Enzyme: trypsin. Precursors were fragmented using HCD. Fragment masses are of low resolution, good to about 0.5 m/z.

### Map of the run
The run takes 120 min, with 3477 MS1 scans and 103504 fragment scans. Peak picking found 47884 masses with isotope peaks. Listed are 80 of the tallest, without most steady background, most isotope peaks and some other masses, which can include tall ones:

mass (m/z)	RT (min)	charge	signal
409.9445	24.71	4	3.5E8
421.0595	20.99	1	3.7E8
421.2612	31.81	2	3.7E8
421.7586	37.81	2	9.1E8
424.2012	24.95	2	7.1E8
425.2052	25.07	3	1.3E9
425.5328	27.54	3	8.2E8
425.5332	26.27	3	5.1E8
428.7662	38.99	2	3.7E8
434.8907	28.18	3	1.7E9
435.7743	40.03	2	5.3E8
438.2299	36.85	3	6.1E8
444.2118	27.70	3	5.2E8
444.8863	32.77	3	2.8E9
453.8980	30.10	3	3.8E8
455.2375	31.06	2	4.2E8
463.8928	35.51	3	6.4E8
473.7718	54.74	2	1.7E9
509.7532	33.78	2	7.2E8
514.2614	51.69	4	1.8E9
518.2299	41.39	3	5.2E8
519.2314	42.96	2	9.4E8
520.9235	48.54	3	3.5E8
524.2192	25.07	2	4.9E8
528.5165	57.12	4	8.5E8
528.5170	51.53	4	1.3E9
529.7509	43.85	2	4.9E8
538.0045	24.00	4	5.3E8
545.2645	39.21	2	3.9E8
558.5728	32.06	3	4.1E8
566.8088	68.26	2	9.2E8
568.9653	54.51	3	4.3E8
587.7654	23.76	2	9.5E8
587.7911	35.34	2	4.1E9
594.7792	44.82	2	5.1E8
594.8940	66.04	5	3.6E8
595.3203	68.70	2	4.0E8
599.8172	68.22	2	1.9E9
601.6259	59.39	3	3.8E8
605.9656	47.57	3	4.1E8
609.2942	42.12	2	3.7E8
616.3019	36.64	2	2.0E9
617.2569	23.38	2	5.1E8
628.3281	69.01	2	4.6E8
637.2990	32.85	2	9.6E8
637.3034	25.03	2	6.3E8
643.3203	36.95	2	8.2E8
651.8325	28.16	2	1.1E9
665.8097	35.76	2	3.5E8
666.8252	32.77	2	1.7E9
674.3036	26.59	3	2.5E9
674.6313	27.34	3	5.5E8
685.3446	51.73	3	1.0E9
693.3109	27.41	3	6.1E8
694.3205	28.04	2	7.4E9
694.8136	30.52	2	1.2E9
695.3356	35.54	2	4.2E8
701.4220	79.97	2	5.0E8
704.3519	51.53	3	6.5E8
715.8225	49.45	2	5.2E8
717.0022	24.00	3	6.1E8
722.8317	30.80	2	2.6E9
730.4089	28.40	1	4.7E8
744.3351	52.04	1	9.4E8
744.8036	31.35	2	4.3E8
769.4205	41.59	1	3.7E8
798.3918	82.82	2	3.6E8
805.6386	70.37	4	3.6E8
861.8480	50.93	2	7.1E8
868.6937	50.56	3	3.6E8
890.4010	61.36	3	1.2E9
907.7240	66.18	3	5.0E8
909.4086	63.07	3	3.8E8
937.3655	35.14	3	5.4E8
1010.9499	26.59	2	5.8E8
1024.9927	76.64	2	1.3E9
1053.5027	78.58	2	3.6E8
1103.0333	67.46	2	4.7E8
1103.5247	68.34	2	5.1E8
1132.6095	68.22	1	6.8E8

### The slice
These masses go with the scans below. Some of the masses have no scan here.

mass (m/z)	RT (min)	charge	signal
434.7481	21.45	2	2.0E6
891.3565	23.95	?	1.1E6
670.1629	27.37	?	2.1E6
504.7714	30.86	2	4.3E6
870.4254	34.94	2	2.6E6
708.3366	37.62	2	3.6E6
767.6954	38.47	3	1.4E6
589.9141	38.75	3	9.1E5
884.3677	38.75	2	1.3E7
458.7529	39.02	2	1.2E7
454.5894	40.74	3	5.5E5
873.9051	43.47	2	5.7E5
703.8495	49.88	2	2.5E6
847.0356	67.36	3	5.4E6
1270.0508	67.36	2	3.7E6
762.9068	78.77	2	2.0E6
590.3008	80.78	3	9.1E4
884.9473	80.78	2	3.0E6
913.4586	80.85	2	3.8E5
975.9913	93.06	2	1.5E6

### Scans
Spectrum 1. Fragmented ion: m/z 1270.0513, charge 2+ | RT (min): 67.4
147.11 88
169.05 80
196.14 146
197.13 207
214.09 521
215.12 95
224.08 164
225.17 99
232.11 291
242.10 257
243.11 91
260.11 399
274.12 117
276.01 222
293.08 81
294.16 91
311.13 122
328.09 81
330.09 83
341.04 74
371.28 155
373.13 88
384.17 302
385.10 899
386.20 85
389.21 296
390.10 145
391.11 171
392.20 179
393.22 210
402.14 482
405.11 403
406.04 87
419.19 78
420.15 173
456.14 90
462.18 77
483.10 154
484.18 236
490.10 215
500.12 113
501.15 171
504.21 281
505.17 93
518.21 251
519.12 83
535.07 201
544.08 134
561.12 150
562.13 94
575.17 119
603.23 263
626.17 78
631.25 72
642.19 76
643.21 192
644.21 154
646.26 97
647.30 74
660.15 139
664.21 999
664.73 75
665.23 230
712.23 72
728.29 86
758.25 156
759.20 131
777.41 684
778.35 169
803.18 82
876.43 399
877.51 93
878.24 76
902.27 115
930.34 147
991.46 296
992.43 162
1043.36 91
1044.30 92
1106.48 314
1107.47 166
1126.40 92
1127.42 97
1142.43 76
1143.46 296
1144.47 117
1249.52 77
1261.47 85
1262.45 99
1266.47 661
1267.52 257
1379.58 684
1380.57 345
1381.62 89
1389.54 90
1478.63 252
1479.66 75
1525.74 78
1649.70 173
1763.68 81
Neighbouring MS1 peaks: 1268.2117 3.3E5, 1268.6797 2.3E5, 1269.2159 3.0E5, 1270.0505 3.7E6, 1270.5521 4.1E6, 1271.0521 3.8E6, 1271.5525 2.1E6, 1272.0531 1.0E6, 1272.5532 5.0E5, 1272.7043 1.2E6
First choice: QIC[+57.0215]VC[+57.0215]DNGNVLC[+57.0215]DDVIC[+57.0215]DELK, probability 0.99
Assigned peaks: y5 (664.21) | b3-NH3 (385.10) | y6 (777.41) | y11 (1379.58) | y10 (1266.47) | a2 (214.09) | b3 (402.14) | y7 (876.43) | y2 (260.11) | y11 isotope (1380.57) | y9 (1106.48) | b3-H2O (384.17) | y8 (991.46) | b10-NH3 (1143.46) | y3 (389.21) | y4 (504.21) | b2 (242.10) | y10 isotope (1267.52) | y12 (1478.63) | b4-NH3 (484.18) | b5-H2O (643.21) | y14 (1649.70) | b4 (501.15) | y6 isotope (778.35) | y9 isotope (1107.47) | b2-H2O (224.08) | y8 isotope (992.43) | b6-H2O (758.25) | b4-H2O (483.10) | b8-NH3 (930.34) | b10-NH3 isotope (1144.47) | y5-H2O (646.26) | y4 isotope (505.17) | y7 isotope (877.51) | b9-NH3 (1044.30) | b9-H2O (1043.36) | y1 (147.11) | b3-NH3 isotope (386.20) | y15 (1763.68) | y10-NH3 (1249.52) | b10-H2O (1142.43) | y12 isotope (1479.66)

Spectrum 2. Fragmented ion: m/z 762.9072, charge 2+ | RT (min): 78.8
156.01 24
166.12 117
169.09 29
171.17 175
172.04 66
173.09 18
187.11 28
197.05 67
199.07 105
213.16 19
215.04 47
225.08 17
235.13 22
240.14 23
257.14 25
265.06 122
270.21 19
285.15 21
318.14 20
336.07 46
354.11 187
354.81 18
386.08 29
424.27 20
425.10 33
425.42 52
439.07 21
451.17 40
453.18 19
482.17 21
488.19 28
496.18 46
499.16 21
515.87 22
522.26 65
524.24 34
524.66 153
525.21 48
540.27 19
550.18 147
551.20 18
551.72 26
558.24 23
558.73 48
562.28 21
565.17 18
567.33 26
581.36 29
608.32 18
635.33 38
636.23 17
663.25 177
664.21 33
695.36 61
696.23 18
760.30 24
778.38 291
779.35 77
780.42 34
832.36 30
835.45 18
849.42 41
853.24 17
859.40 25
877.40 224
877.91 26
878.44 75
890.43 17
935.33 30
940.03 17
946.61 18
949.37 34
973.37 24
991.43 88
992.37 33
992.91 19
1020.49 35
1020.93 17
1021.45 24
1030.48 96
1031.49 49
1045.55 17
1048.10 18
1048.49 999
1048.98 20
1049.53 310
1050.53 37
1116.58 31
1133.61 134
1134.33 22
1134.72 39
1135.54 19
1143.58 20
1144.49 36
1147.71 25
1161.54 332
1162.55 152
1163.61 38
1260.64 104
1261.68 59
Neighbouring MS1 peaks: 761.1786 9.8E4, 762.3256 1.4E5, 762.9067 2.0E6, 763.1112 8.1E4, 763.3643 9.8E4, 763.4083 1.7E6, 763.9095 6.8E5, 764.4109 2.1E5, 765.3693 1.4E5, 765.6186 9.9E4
First choice: SEHPVIDVNGIVVF, probability 0.99
Assigned peaks: b10 (1048.49) | b11 (1161.54) | b7 (778.38) | b8 (877.40) | b3 (354.11) | b6 (663.25) | b10 2+ (524.66) | b11 isotope (1162.55) | b5 (550.18) | a11 (1133.61) | y2 (265.06) | y1 (166.12) | b2-H2O (199.07) | b12 (1260.64) | b10-H2O (1030.48) | b9 (991.43) | b7 isotope (779.35) | a5 (522.26) | b12 isotope (1261.68) | b3-H2O (336.07) | a8 (849.42) | b4 (451.17) | a6 (635.33) | b11-NH3 (1144.49) | a10 (1020.49) | b9 isotope (992.37) | b6 isotope (664.21) | b8-H2O (859.40) | b7-H2O (760.30) | b9-H2O (973.37) | b11-H2O (1143.58) | b5 isotope (551.20)

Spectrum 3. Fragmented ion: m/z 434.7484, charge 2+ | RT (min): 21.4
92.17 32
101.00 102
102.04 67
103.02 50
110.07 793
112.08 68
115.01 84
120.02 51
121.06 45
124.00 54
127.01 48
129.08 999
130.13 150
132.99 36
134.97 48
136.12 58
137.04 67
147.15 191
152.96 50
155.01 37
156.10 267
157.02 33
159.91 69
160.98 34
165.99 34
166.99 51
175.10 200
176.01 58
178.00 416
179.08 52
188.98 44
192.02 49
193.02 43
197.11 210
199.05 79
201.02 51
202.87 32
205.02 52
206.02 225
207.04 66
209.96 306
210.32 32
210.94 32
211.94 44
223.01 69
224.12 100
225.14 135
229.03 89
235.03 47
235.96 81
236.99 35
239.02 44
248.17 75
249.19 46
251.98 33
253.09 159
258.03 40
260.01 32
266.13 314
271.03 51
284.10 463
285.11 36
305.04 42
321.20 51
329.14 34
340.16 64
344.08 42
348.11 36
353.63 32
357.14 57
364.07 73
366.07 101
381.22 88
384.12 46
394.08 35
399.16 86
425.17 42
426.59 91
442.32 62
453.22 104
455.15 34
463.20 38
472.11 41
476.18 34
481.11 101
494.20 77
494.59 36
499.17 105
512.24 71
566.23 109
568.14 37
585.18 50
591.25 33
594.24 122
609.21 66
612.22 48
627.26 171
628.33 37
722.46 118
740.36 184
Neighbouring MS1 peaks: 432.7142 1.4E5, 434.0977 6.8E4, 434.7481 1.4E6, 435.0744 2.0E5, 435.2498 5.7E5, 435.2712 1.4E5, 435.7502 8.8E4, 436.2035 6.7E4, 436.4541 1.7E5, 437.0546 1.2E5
First choice: KLDLDHK, probability 0.99
Assigned peaks: y1-H2O (129.08) | imm(H) (110.07) | y2 (284.10) | y2-H2O (266.13) | y1 (147.15) | y6 (740.36) | y5 (627.26) | b2-NH3 (225.14) | b4-NH3 (453.22) | a1 (101.00) | b2-H2O (224.12) | y3-H2O (381.22) | y3 (399.16) | y4-H2O (494.20) | y4 (512.24) | b3-NH3 (340.16) | b3 (357.14) | y5 isotope (628.33) | a3 (329.14)

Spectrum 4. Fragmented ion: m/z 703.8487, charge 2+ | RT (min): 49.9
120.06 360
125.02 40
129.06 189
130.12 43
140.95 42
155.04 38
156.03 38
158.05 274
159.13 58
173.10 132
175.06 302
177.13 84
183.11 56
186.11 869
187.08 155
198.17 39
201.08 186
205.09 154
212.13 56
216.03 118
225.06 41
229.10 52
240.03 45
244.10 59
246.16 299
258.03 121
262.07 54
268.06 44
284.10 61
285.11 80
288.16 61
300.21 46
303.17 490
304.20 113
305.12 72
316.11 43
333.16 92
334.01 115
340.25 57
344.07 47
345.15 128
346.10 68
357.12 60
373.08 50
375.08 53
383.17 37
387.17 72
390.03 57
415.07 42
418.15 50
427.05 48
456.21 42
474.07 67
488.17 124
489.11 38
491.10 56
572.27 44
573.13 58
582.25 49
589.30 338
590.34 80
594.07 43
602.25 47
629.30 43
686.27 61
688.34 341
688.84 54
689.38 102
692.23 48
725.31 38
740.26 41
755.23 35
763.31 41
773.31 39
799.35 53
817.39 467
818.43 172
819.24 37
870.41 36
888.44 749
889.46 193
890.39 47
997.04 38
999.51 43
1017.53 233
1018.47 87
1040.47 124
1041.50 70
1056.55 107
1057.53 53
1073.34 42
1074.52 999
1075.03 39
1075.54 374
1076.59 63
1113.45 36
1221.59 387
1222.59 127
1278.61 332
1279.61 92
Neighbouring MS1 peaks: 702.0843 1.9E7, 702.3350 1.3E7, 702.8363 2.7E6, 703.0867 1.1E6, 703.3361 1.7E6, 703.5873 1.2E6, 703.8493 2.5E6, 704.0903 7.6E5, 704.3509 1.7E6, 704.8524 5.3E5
First choice: [+57.0215]-AGFGEAEVTLEAR, probability 0.85
Assigned peaks: y10 (1074.52) | b2 (186.11) | y8 (888.44) | y7 (817.39) | y11 (1221.59) | imm(F) (120.06) | y6 (688.34) | y5 (589.30) | y12 (1278.61) | y1 (175.06) | y2 (246.16) | a2 or y1-NH3 (158.05) | y9 (1017.53) | y8 isotope (889.46) | b1 (129.06) | y6 2+ (345.15) | y11 isotope (1222.59) | y4 (488.17) | y10-H2O (1056.55) | b3 (333.16) | y12 isotope (1279.61) | y9 isotope (1018.47) | y5 isotope (590.34) | y3-H2O (357.12) | y3 (375.08) | y7-H2O (799.35) | y2-NH3 (229.10) | y9-H2O (999.51) | y4 isotope (489.11) | y8-H2O (870.41)

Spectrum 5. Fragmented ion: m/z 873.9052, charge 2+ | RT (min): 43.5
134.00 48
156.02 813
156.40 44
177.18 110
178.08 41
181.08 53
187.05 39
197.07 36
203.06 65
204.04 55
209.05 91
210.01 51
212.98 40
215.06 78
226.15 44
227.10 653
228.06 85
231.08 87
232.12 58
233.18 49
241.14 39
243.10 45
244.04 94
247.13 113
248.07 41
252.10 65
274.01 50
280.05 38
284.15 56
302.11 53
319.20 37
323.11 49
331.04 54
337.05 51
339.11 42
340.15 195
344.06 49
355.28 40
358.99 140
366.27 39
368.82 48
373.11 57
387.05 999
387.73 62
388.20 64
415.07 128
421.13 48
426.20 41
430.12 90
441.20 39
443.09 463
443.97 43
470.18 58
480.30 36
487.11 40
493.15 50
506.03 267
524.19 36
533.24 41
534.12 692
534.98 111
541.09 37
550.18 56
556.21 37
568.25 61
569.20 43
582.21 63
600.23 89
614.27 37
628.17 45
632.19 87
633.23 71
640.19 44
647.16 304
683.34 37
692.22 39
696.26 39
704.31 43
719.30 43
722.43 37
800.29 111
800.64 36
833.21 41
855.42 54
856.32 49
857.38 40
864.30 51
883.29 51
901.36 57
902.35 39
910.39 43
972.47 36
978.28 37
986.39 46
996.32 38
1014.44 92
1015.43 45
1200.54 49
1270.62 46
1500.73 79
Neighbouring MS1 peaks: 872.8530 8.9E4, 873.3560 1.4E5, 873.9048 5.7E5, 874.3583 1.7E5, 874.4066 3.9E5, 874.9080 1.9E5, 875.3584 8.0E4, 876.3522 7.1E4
First choice: GDKESDPATINAATELD, probability 0.60; GDKESDPATINAATEID, probability 0.20
I/L variants: identical fragment masses.
Assigned peaks, taking the likeliest candidate: y2 (247.13) | b8 (800.29) | b10 (1014.44) | b4 (430.12) | b12 2+ (600.23) | b6 (632.19) | b15 (1500.73) | b9 (901.36) | b3-NH3 (284.15) | b9-H2O (883.29) | y1 (134.00) | a10 (986.39) | b13 (1270.62) | b10 isotope (1015.43) | b9 isotope (902.35) | b6-H2O (614.27)

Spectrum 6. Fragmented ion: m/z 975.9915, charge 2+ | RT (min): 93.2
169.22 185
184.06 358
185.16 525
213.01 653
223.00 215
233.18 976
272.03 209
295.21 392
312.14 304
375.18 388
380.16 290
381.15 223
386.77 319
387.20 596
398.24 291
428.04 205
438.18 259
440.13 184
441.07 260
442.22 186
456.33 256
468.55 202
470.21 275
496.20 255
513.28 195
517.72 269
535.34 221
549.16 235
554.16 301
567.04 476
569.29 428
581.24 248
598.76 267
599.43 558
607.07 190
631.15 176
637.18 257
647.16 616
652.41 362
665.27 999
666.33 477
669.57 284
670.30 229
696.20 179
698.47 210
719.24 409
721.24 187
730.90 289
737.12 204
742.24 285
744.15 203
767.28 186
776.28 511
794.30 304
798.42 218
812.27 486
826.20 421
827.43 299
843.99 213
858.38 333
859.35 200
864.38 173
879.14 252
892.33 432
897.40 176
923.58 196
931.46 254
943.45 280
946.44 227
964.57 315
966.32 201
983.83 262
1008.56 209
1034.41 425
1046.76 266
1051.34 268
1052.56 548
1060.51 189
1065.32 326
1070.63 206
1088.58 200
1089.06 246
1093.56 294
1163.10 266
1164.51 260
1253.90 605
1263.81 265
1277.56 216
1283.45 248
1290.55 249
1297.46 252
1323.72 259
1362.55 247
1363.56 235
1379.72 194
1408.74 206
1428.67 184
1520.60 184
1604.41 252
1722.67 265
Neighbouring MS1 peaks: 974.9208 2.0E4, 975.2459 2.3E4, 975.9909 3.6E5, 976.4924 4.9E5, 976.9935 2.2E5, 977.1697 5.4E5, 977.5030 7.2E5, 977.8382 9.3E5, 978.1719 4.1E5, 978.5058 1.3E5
First choice: VLVSGLEPSTSYEFFLY, probability 0.90
Assigned peaks: b2 (213.01) | y10 (1253.90) | b11-H2O (1052.56) | a2 (185.16) | b6 (569.29) | y2 (295.21) | b3 (312.14) | b5-H2O (438.18) | b5 (456.33) | b13 (1362.55) | b13 isotope (1363.56) | a7 (670.30) | b7 (698.47) | b11 (1070.63) | b9-H2O or y6-NH3 (864.38)

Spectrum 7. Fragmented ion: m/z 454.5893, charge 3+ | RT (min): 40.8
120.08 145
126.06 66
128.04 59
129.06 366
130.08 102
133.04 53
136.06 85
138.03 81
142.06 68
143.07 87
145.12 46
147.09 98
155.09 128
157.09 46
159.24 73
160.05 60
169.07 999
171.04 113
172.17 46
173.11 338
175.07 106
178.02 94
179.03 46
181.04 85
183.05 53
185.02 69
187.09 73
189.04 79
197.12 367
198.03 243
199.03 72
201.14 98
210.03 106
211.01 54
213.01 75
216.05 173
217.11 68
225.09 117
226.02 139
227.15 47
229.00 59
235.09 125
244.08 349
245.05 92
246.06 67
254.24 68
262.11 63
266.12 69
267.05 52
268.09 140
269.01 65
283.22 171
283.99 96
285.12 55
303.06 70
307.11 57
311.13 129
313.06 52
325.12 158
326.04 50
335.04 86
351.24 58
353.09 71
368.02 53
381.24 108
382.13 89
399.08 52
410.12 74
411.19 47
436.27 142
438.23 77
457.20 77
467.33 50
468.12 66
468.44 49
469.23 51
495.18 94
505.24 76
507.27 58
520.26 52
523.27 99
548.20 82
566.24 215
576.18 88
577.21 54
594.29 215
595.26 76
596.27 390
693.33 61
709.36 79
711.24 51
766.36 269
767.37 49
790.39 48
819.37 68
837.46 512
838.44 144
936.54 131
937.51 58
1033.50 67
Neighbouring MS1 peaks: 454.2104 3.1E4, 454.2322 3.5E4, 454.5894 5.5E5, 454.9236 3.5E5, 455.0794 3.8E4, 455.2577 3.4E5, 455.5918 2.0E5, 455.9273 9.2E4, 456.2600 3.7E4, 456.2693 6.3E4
First choice: GASIPVAGLGASHPK, probability 0.99
Assigned peaks: y9 (837.46) | y6 or b7 (596.27) | b2 (129.06) | y2 (244.08) | y8 or b9 (766.36) | b3 (216.05) | y9 isotope (838.44) | y10 (936.54) | b4-H2O (311.13) | y3 (381.24) | y1 (147.09) | y7 (709.36) | y11 (1033.50) | y4 (468.12) | y10 isotope (937.51) | b6-H2O (507.27)

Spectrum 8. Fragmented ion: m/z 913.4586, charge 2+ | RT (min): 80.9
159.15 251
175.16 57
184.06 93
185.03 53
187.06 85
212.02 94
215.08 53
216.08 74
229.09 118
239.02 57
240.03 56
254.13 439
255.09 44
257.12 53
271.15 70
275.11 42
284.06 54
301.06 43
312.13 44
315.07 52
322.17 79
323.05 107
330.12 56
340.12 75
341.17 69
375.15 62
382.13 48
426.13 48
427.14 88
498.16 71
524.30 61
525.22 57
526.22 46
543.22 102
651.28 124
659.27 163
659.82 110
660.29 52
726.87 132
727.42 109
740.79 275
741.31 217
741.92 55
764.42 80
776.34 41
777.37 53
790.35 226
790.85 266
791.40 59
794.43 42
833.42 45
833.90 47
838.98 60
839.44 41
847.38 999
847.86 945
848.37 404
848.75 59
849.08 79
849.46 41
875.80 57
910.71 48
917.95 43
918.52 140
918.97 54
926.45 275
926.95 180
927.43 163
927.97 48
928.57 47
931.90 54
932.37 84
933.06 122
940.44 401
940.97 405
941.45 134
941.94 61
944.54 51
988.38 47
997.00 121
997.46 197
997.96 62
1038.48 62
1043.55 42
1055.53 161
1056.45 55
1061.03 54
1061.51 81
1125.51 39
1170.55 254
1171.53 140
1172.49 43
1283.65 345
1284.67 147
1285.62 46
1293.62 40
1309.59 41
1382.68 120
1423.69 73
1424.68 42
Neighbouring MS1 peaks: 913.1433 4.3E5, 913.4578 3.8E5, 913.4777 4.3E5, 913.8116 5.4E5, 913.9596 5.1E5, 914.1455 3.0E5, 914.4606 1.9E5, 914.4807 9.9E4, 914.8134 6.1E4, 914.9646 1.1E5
First choice: [+57.0215]-GNTNVLDQYIFELSR, probability 0.65
Assigned peaks: y14-H2O 2+ (847.38) | y10 (1283.65) | y9 (1170.55) | y13-H2O 2+ (790.35) | y7 (927.43) | y8 (1055.53) | y10 isotope (1284.67) | y9 isotope (1171.53) | y5 (651.28) | y11 (1382.68) | b2 (229.09) | b5 (543.22) | b2-NH3 (212.02) | b4-NH3 (427.14) | y6 (764.42) | a12 (1423.69) | y8-NH3 (1038.48) | y3 (375.15) | y1 (175.16) | b3 (330.12) | y8 isotope (1056.45) | b4-H2O (426.13) | b3-H2O (312.13)

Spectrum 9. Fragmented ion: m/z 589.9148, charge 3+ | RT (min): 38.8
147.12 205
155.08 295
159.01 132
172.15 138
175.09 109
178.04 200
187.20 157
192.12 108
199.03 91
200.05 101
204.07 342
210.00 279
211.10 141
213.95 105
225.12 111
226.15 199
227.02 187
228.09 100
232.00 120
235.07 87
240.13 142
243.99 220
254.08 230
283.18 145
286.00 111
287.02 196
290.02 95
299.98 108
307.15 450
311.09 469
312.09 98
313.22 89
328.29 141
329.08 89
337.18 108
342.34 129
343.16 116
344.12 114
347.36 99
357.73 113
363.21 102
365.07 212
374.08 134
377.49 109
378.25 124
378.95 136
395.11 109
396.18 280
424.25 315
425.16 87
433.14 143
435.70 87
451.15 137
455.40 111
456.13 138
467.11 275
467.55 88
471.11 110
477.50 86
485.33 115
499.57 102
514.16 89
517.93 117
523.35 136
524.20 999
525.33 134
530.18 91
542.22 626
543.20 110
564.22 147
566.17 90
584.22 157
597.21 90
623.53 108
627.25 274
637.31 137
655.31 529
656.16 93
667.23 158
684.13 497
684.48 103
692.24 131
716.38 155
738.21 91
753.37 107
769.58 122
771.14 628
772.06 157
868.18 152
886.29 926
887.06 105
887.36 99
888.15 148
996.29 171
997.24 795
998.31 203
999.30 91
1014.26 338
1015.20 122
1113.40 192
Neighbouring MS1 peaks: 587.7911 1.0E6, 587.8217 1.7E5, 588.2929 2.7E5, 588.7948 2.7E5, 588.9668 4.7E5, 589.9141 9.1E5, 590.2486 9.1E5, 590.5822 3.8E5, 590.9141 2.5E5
First choice: C[+57.0215]APGVGLVQDSC[+57.0215]GC[+57.0215]C[+57.0215]K, probability 0.99
Assigned peaks: y4 (524.20) | y7 (886.29) | y6 (771.14) | b6 (542.22) | b7 (655.31) | y5 (684.13) | b3-H2O (311.09) | y2 (307.15) | a2 (204.07) | y8 (1014.26) | y3 (467.11) | y1 (147.12) | y9 (1113.40) | y6 isotope (772.06) | b7-H2O (637.31) | y4 isotope (525.33) | y8 isotope (1015.20) | b2 (232.00) | b6 isotope (543.20) | b7 isotope (656.16)

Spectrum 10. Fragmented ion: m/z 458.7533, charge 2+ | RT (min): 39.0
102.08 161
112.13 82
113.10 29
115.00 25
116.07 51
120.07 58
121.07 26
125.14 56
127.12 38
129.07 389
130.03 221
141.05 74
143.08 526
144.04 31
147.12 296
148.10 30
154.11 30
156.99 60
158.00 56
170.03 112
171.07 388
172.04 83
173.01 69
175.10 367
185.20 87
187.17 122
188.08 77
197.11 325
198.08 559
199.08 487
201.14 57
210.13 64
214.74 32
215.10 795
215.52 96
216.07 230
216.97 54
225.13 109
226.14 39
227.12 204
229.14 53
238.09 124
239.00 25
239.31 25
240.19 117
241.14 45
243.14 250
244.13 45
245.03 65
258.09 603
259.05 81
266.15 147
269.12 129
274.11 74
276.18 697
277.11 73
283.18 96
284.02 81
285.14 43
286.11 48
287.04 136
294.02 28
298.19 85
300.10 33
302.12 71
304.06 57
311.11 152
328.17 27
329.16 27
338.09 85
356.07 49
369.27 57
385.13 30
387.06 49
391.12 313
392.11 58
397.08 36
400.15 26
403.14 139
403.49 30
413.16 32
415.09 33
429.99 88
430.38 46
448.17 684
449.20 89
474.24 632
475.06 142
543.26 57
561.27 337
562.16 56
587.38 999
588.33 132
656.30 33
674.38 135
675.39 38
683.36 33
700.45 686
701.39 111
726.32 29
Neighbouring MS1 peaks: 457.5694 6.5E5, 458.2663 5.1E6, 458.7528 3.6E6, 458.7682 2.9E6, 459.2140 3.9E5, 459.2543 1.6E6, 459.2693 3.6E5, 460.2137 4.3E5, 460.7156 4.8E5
First choice: ELLIGN[+0.9840]EK, probability 0.99
Assigned peaks: a2 (215.10) | y2 (276.18) | y4 (448.17) | y1-H2O (129.07) | y5 (561.27) | y3 (391.12) | y1 (147.12) | b2 (243.14) | a1 (102.08) | y6 (674.38) | b2-H2O (225.13) | y4 isotope (449.20) | y3 isotope (392.11) | y5-H2O (543.26) | y5 isotope (562.16) | y6 isotope (675.39) | a3 (328.17)

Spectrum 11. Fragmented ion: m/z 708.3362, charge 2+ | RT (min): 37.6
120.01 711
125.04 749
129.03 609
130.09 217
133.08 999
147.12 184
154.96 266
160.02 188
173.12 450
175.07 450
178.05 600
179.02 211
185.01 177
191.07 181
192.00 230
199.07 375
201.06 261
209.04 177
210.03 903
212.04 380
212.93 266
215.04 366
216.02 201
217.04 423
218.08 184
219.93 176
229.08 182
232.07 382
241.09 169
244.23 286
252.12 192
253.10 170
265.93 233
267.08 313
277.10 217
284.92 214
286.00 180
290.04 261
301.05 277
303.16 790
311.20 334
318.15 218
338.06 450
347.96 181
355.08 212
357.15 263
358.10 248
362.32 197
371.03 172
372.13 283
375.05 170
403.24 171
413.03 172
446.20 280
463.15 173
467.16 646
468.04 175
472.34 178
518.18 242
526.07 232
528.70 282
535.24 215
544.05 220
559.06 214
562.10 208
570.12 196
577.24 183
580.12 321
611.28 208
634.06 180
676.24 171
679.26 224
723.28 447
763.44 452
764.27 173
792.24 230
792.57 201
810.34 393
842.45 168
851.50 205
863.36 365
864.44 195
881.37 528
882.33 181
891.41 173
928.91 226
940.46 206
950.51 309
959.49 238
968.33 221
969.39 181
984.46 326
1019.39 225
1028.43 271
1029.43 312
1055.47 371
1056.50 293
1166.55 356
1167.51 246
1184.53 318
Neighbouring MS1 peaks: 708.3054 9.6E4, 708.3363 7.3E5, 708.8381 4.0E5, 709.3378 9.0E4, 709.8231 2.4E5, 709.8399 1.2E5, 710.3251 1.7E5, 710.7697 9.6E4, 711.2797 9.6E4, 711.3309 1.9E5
First choice: ISHELDSVSSEVN, probability 0.99
Assigned peaks: y1 (133.08) | b4 (467.16) | b8 (881.37) | a2 (173.12) | b3 (338.06) | y2 (232.07) | b10 (1055.47) | b8-H2O (863.36) | b5 (580.12) | b11 (1184.53) | b10 isotope (1056.50) | b2 (201.06) | y5-NH3 (518.18) | b9 (968.33) | y5 (535.24) | a9 (940.46) | b8-H2O isotope (864.44) | b8 isotope (882.33) | b4 isotope (468.04)

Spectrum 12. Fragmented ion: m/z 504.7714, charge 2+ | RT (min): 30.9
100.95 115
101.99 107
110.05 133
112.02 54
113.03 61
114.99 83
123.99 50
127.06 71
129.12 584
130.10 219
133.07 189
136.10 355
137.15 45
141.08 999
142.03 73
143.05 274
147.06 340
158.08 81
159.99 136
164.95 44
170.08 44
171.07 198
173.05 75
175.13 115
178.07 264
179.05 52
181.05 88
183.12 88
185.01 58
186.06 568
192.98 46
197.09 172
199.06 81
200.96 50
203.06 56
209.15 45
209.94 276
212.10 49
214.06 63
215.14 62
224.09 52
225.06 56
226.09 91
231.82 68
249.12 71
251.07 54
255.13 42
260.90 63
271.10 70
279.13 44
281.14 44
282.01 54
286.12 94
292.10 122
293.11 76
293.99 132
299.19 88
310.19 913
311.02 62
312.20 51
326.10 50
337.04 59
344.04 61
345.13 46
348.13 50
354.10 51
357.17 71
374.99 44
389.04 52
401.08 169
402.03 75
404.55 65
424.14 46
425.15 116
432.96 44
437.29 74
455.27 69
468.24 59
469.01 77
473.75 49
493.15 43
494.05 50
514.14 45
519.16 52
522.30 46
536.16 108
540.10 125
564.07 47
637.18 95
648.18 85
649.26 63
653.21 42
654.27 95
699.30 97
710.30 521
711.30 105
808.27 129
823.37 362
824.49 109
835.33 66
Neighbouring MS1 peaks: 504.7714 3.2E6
First choice: [+57.0215]-KLGLDDYK, probability 0.75; K[+57.0215]LGLDDYK, probability 0.10
The fragments leave the site open.
Assigned peaks, taking the likeliest candidate: y2 (310.19) | y1-H2O (129.12) | b1 (186.06) | y6 (710.30) | y7 (823.37) | imm(Y) (136.10) | y1 (147.06) | y4 (540.10) | y2-H2O (292.10) | y3 (425.15) | y7 isotope (824.49) | y6 isotope (711.30) | b6 (699.30) | b2 (299.19) | a1 (158.08) | b2-H2O (281.14) | y5 (653.21)

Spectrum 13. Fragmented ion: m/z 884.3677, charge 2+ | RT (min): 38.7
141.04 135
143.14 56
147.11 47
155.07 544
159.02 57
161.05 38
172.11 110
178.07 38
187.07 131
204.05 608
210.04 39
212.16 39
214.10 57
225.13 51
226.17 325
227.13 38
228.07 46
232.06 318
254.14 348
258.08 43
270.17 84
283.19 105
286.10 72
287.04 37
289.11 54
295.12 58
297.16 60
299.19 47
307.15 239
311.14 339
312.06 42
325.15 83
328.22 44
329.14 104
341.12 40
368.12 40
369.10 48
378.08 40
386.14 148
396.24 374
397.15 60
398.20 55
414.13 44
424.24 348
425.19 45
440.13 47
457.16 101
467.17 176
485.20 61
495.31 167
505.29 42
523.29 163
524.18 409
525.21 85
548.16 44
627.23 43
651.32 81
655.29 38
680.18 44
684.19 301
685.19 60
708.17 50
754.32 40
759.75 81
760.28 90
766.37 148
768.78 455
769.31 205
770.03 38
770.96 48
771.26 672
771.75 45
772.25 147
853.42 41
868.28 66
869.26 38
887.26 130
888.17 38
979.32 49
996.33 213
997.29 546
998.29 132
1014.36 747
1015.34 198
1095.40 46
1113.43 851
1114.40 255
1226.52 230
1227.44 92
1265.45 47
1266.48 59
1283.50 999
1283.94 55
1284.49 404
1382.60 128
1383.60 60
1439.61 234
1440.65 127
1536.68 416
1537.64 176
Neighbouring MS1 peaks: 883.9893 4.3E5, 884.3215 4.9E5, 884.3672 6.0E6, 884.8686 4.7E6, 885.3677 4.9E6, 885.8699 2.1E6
The same neutral mass as scan 9, in a different charge state and at about the same time. Recurring here: that scan's b7, y1, y2, y4, y5, y6, y8 and y9.
First choice: C[+57.0215]APGVGLVQDSC[+57.0215]GC[+57.0215]C[+57.0215]K, probability 0.99
Assigned peaks: y11 (1283.50) | y9 (1113.43) | y8 (1014.36) | y6 (771.26) | a2 (204.05) | y8-NH3 or b10 (997.29) | y14 2+ (768.78) | y14 (1536.68) | y4 (524.18) | b3-H2O (311.14) | b2 (232.06) | y5 (684.19) | y9 isotope (1114.40) | y2 (307.15) | y13 (1439.61) | y10 (1226.52) | y8-H2O (996.33) | y8 isotope (1015.34) | y14 isotope (1537.64) | y3 or b5-H2O (467.17) | b4 (386.14) | y12 (1382.60) | y13 isotope (1440.65) | b3 (329.14) | a5 (457.16) | y10 isotope (1227.44) | y4 isotope (525.21) | y7-H2O (868.28) | b5 (485.20) | y12 isotope (1383.60) | y5 isotope (685.19) | y11-NH3 (1266.48) | b2-H2O (214.10) | y2-H2O (289.11) | y11-H2O (1265.45) | y1 (147.11) | y9-H2O (1095.40) | a7 (627.23) | b4-H2O (368.12) | b7 (655.29)

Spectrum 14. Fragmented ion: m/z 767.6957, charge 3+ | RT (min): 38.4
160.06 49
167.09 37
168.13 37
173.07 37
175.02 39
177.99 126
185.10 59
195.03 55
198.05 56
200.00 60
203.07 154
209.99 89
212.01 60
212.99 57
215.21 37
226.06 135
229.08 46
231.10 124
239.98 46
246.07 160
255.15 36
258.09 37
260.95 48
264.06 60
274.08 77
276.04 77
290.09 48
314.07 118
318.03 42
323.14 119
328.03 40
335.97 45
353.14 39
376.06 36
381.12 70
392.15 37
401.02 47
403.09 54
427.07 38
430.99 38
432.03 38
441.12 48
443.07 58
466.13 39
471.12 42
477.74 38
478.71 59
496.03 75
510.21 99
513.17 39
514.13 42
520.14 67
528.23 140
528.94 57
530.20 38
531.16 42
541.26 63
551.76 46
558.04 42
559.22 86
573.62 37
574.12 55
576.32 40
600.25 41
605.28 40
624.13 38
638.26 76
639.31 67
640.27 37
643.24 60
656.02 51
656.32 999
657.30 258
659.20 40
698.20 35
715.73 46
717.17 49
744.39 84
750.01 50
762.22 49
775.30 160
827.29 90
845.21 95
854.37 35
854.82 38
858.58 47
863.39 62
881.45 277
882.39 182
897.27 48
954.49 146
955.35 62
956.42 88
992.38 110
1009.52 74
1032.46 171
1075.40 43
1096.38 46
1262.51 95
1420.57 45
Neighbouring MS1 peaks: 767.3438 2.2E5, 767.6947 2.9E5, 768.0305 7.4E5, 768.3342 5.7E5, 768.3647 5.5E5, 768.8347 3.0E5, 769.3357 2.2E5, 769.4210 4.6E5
First choice: TESSDIETETAQQPQPPSVEK, probability 0.99
Assigned peaks: y6 (656.32) | y8 (881.45) | y6 isotope (657.30) | y8 isotope (882.39) | a2 (203.07) | b2 (231.10) | b9 (992.38) | y5 (559.22) | y2 (276.04) | y9 (1009.52) | b5 (520.14) | y5-H2O (541.26) | b7 (762.22) | a3 (290.09) | b13 (1420.57) | b10-H2O (1075.40) | b3 (318.03) | y2-H2O (258.09)

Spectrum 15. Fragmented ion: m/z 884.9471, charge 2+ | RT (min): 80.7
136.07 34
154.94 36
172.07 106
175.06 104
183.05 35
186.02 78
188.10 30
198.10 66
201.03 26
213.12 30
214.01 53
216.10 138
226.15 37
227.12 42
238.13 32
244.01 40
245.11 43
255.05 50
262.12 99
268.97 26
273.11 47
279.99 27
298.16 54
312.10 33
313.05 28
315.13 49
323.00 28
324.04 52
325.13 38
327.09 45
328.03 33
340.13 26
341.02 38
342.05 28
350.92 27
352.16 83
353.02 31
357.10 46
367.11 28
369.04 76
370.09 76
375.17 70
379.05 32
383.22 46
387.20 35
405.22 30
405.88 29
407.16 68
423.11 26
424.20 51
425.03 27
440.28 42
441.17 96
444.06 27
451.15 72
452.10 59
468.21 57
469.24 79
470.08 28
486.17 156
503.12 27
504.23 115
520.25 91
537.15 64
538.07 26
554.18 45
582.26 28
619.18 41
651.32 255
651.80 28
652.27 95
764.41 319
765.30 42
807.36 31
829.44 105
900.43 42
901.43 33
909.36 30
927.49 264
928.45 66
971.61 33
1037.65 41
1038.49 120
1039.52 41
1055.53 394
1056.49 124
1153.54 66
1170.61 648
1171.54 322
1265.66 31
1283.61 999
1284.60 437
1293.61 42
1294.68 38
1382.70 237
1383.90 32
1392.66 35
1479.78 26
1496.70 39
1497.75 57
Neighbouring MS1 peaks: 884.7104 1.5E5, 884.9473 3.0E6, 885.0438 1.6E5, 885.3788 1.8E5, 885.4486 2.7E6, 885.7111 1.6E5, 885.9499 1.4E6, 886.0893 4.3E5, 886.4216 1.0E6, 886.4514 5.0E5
First choice: GNTNVLDQYIFELSR, probability 0.99
Assigned peaks: y10 (1283.61) | y9 (1170.61) | y10 isotope (1284.60) | y8 (1055.53) | y9 isotope (1171.54) | y6 (764.41) | y7 (927.49) | y5 (651.32) | y11 (1382.70) | b5 (486.17) | y8 isotope (1056.49) | y8-NH3 (1038.49) | y4 (504.23) | b2 (172.07) | y1 (175.06) | y2 (262.12) | b5-NH3 (469.24) | b4-NH3 (370.09) | b4-H2O (369.04) | y3 (375.17) | y7 isotope (928.45) | y9-NH3 (1153.54) | b5-H2O (468.21) | b3-H2O (255.05) | b3 (273.11) | y6 isotope (765.30) | y8-NH3 isotope (1039.52) | y12 (1496.70) | b2-NH3 (154.94) | b4 (387.20) | imm(Y) (136.07) | y11 isotope (1383.90) | b6-NH3 (582.26) | b5-NH3 isotope (470.08)

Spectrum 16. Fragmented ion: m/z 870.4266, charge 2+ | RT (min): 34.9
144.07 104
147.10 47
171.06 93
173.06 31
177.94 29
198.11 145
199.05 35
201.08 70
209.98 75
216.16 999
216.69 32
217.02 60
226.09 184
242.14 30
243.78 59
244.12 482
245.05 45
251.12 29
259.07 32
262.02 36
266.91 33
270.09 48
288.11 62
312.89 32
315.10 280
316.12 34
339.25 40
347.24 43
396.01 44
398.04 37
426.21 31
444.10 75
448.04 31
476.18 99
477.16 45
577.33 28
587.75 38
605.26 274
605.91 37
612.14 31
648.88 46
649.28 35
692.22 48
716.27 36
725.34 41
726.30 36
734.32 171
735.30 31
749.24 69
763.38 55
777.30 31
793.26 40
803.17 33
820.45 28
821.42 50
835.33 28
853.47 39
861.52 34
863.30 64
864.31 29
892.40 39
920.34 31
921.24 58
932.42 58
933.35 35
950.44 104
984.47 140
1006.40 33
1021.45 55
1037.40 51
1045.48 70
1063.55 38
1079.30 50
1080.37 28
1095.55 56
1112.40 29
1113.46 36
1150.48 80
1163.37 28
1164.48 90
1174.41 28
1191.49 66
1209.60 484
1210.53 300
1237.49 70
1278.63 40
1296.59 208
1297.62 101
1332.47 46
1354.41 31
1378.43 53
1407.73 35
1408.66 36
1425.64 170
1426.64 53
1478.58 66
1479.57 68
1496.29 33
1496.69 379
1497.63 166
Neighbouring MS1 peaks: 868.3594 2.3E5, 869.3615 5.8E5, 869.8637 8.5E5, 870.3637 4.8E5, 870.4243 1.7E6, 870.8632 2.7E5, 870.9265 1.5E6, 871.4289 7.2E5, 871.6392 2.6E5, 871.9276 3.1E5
First choice: [+57.0215]-SVAESPQLHEEESLK, probability 0.70
Assigned peaks: a2 (216.16) | y10 (1209.60) | b2 (244.12) | y13 (1496.69) | y10 isotope (1210.53) | b3 (315.10) | y5 (605.26) | y11 (1296.59) | b2-H2O (226.09) | y6 (734.32) | y12 (1425.64) | y13 isotope (1497.63) | y8 (984.47) | y11 isotope (1297.62) | y4 (476.18) | b4 (444.10) | y13-H2O (1478.58) | y10-H2O (1191.49) | y9-NH3 (1095.55) | y12 isotope (1426.64) | y1 (147.10) | y3 (347.24) | y11-H2O (1278.63) | y12-NH3 (1408.66) | y6-H2O (716.27) | y12-H2O (1407.73) | b9 (1006.40) | b4-H2O (426.21) | y6 isotope (735.30) | y2-H2O (242.14)

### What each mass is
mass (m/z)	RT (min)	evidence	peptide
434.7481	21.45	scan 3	KLDLDHK
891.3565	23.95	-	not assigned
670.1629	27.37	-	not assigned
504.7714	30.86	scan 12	[+57.0215]-KLGLDDYK (site uncertain)
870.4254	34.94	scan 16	[+57.0215]-SVAESPQLHEEESLK (uncertain)
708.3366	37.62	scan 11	ISHELDSVSSEVN
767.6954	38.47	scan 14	TESSDIETETAQQPQPPSVEK
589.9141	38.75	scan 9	C[+57.0215]APGVGLVQDSC[+57.0215]GC[+57.0215]C[+57.0215]K
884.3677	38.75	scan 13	C[+57.0215]APGVGLVQDSC[+57.0215]GC[+57.0215]C[+57.0215]K
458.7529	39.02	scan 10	ELLIGN[+0.9840]EK
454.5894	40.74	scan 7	GASIPVAGLGASHPK
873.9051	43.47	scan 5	GDKESDPATINAATELD (uncertain)
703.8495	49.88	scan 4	[+57.0215]-AGFGEAEVTLEAR
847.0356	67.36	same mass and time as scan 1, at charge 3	QIC[+57.0215]VC[+57.0215]DNGNVLC[+57.0215]DDVIC[+57.0215]DELK
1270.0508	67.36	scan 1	QIC[+57.0215]VC[+57.0215]DNGNVLC[+57.0215]DDVIC[+57.0215]DELK
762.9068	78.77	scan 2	SEHPVIDVNGIVVF
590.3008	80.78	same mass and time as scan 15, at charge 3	GNTNVLDQYIFELSR
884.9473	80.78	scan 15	GNTNVLDQYIFELSR
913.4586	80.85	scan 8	[+57.0215]-GNTNVLDQYIFELSR (uncertain)
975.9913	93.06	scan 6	VLVSGLEPSTSYEFFLY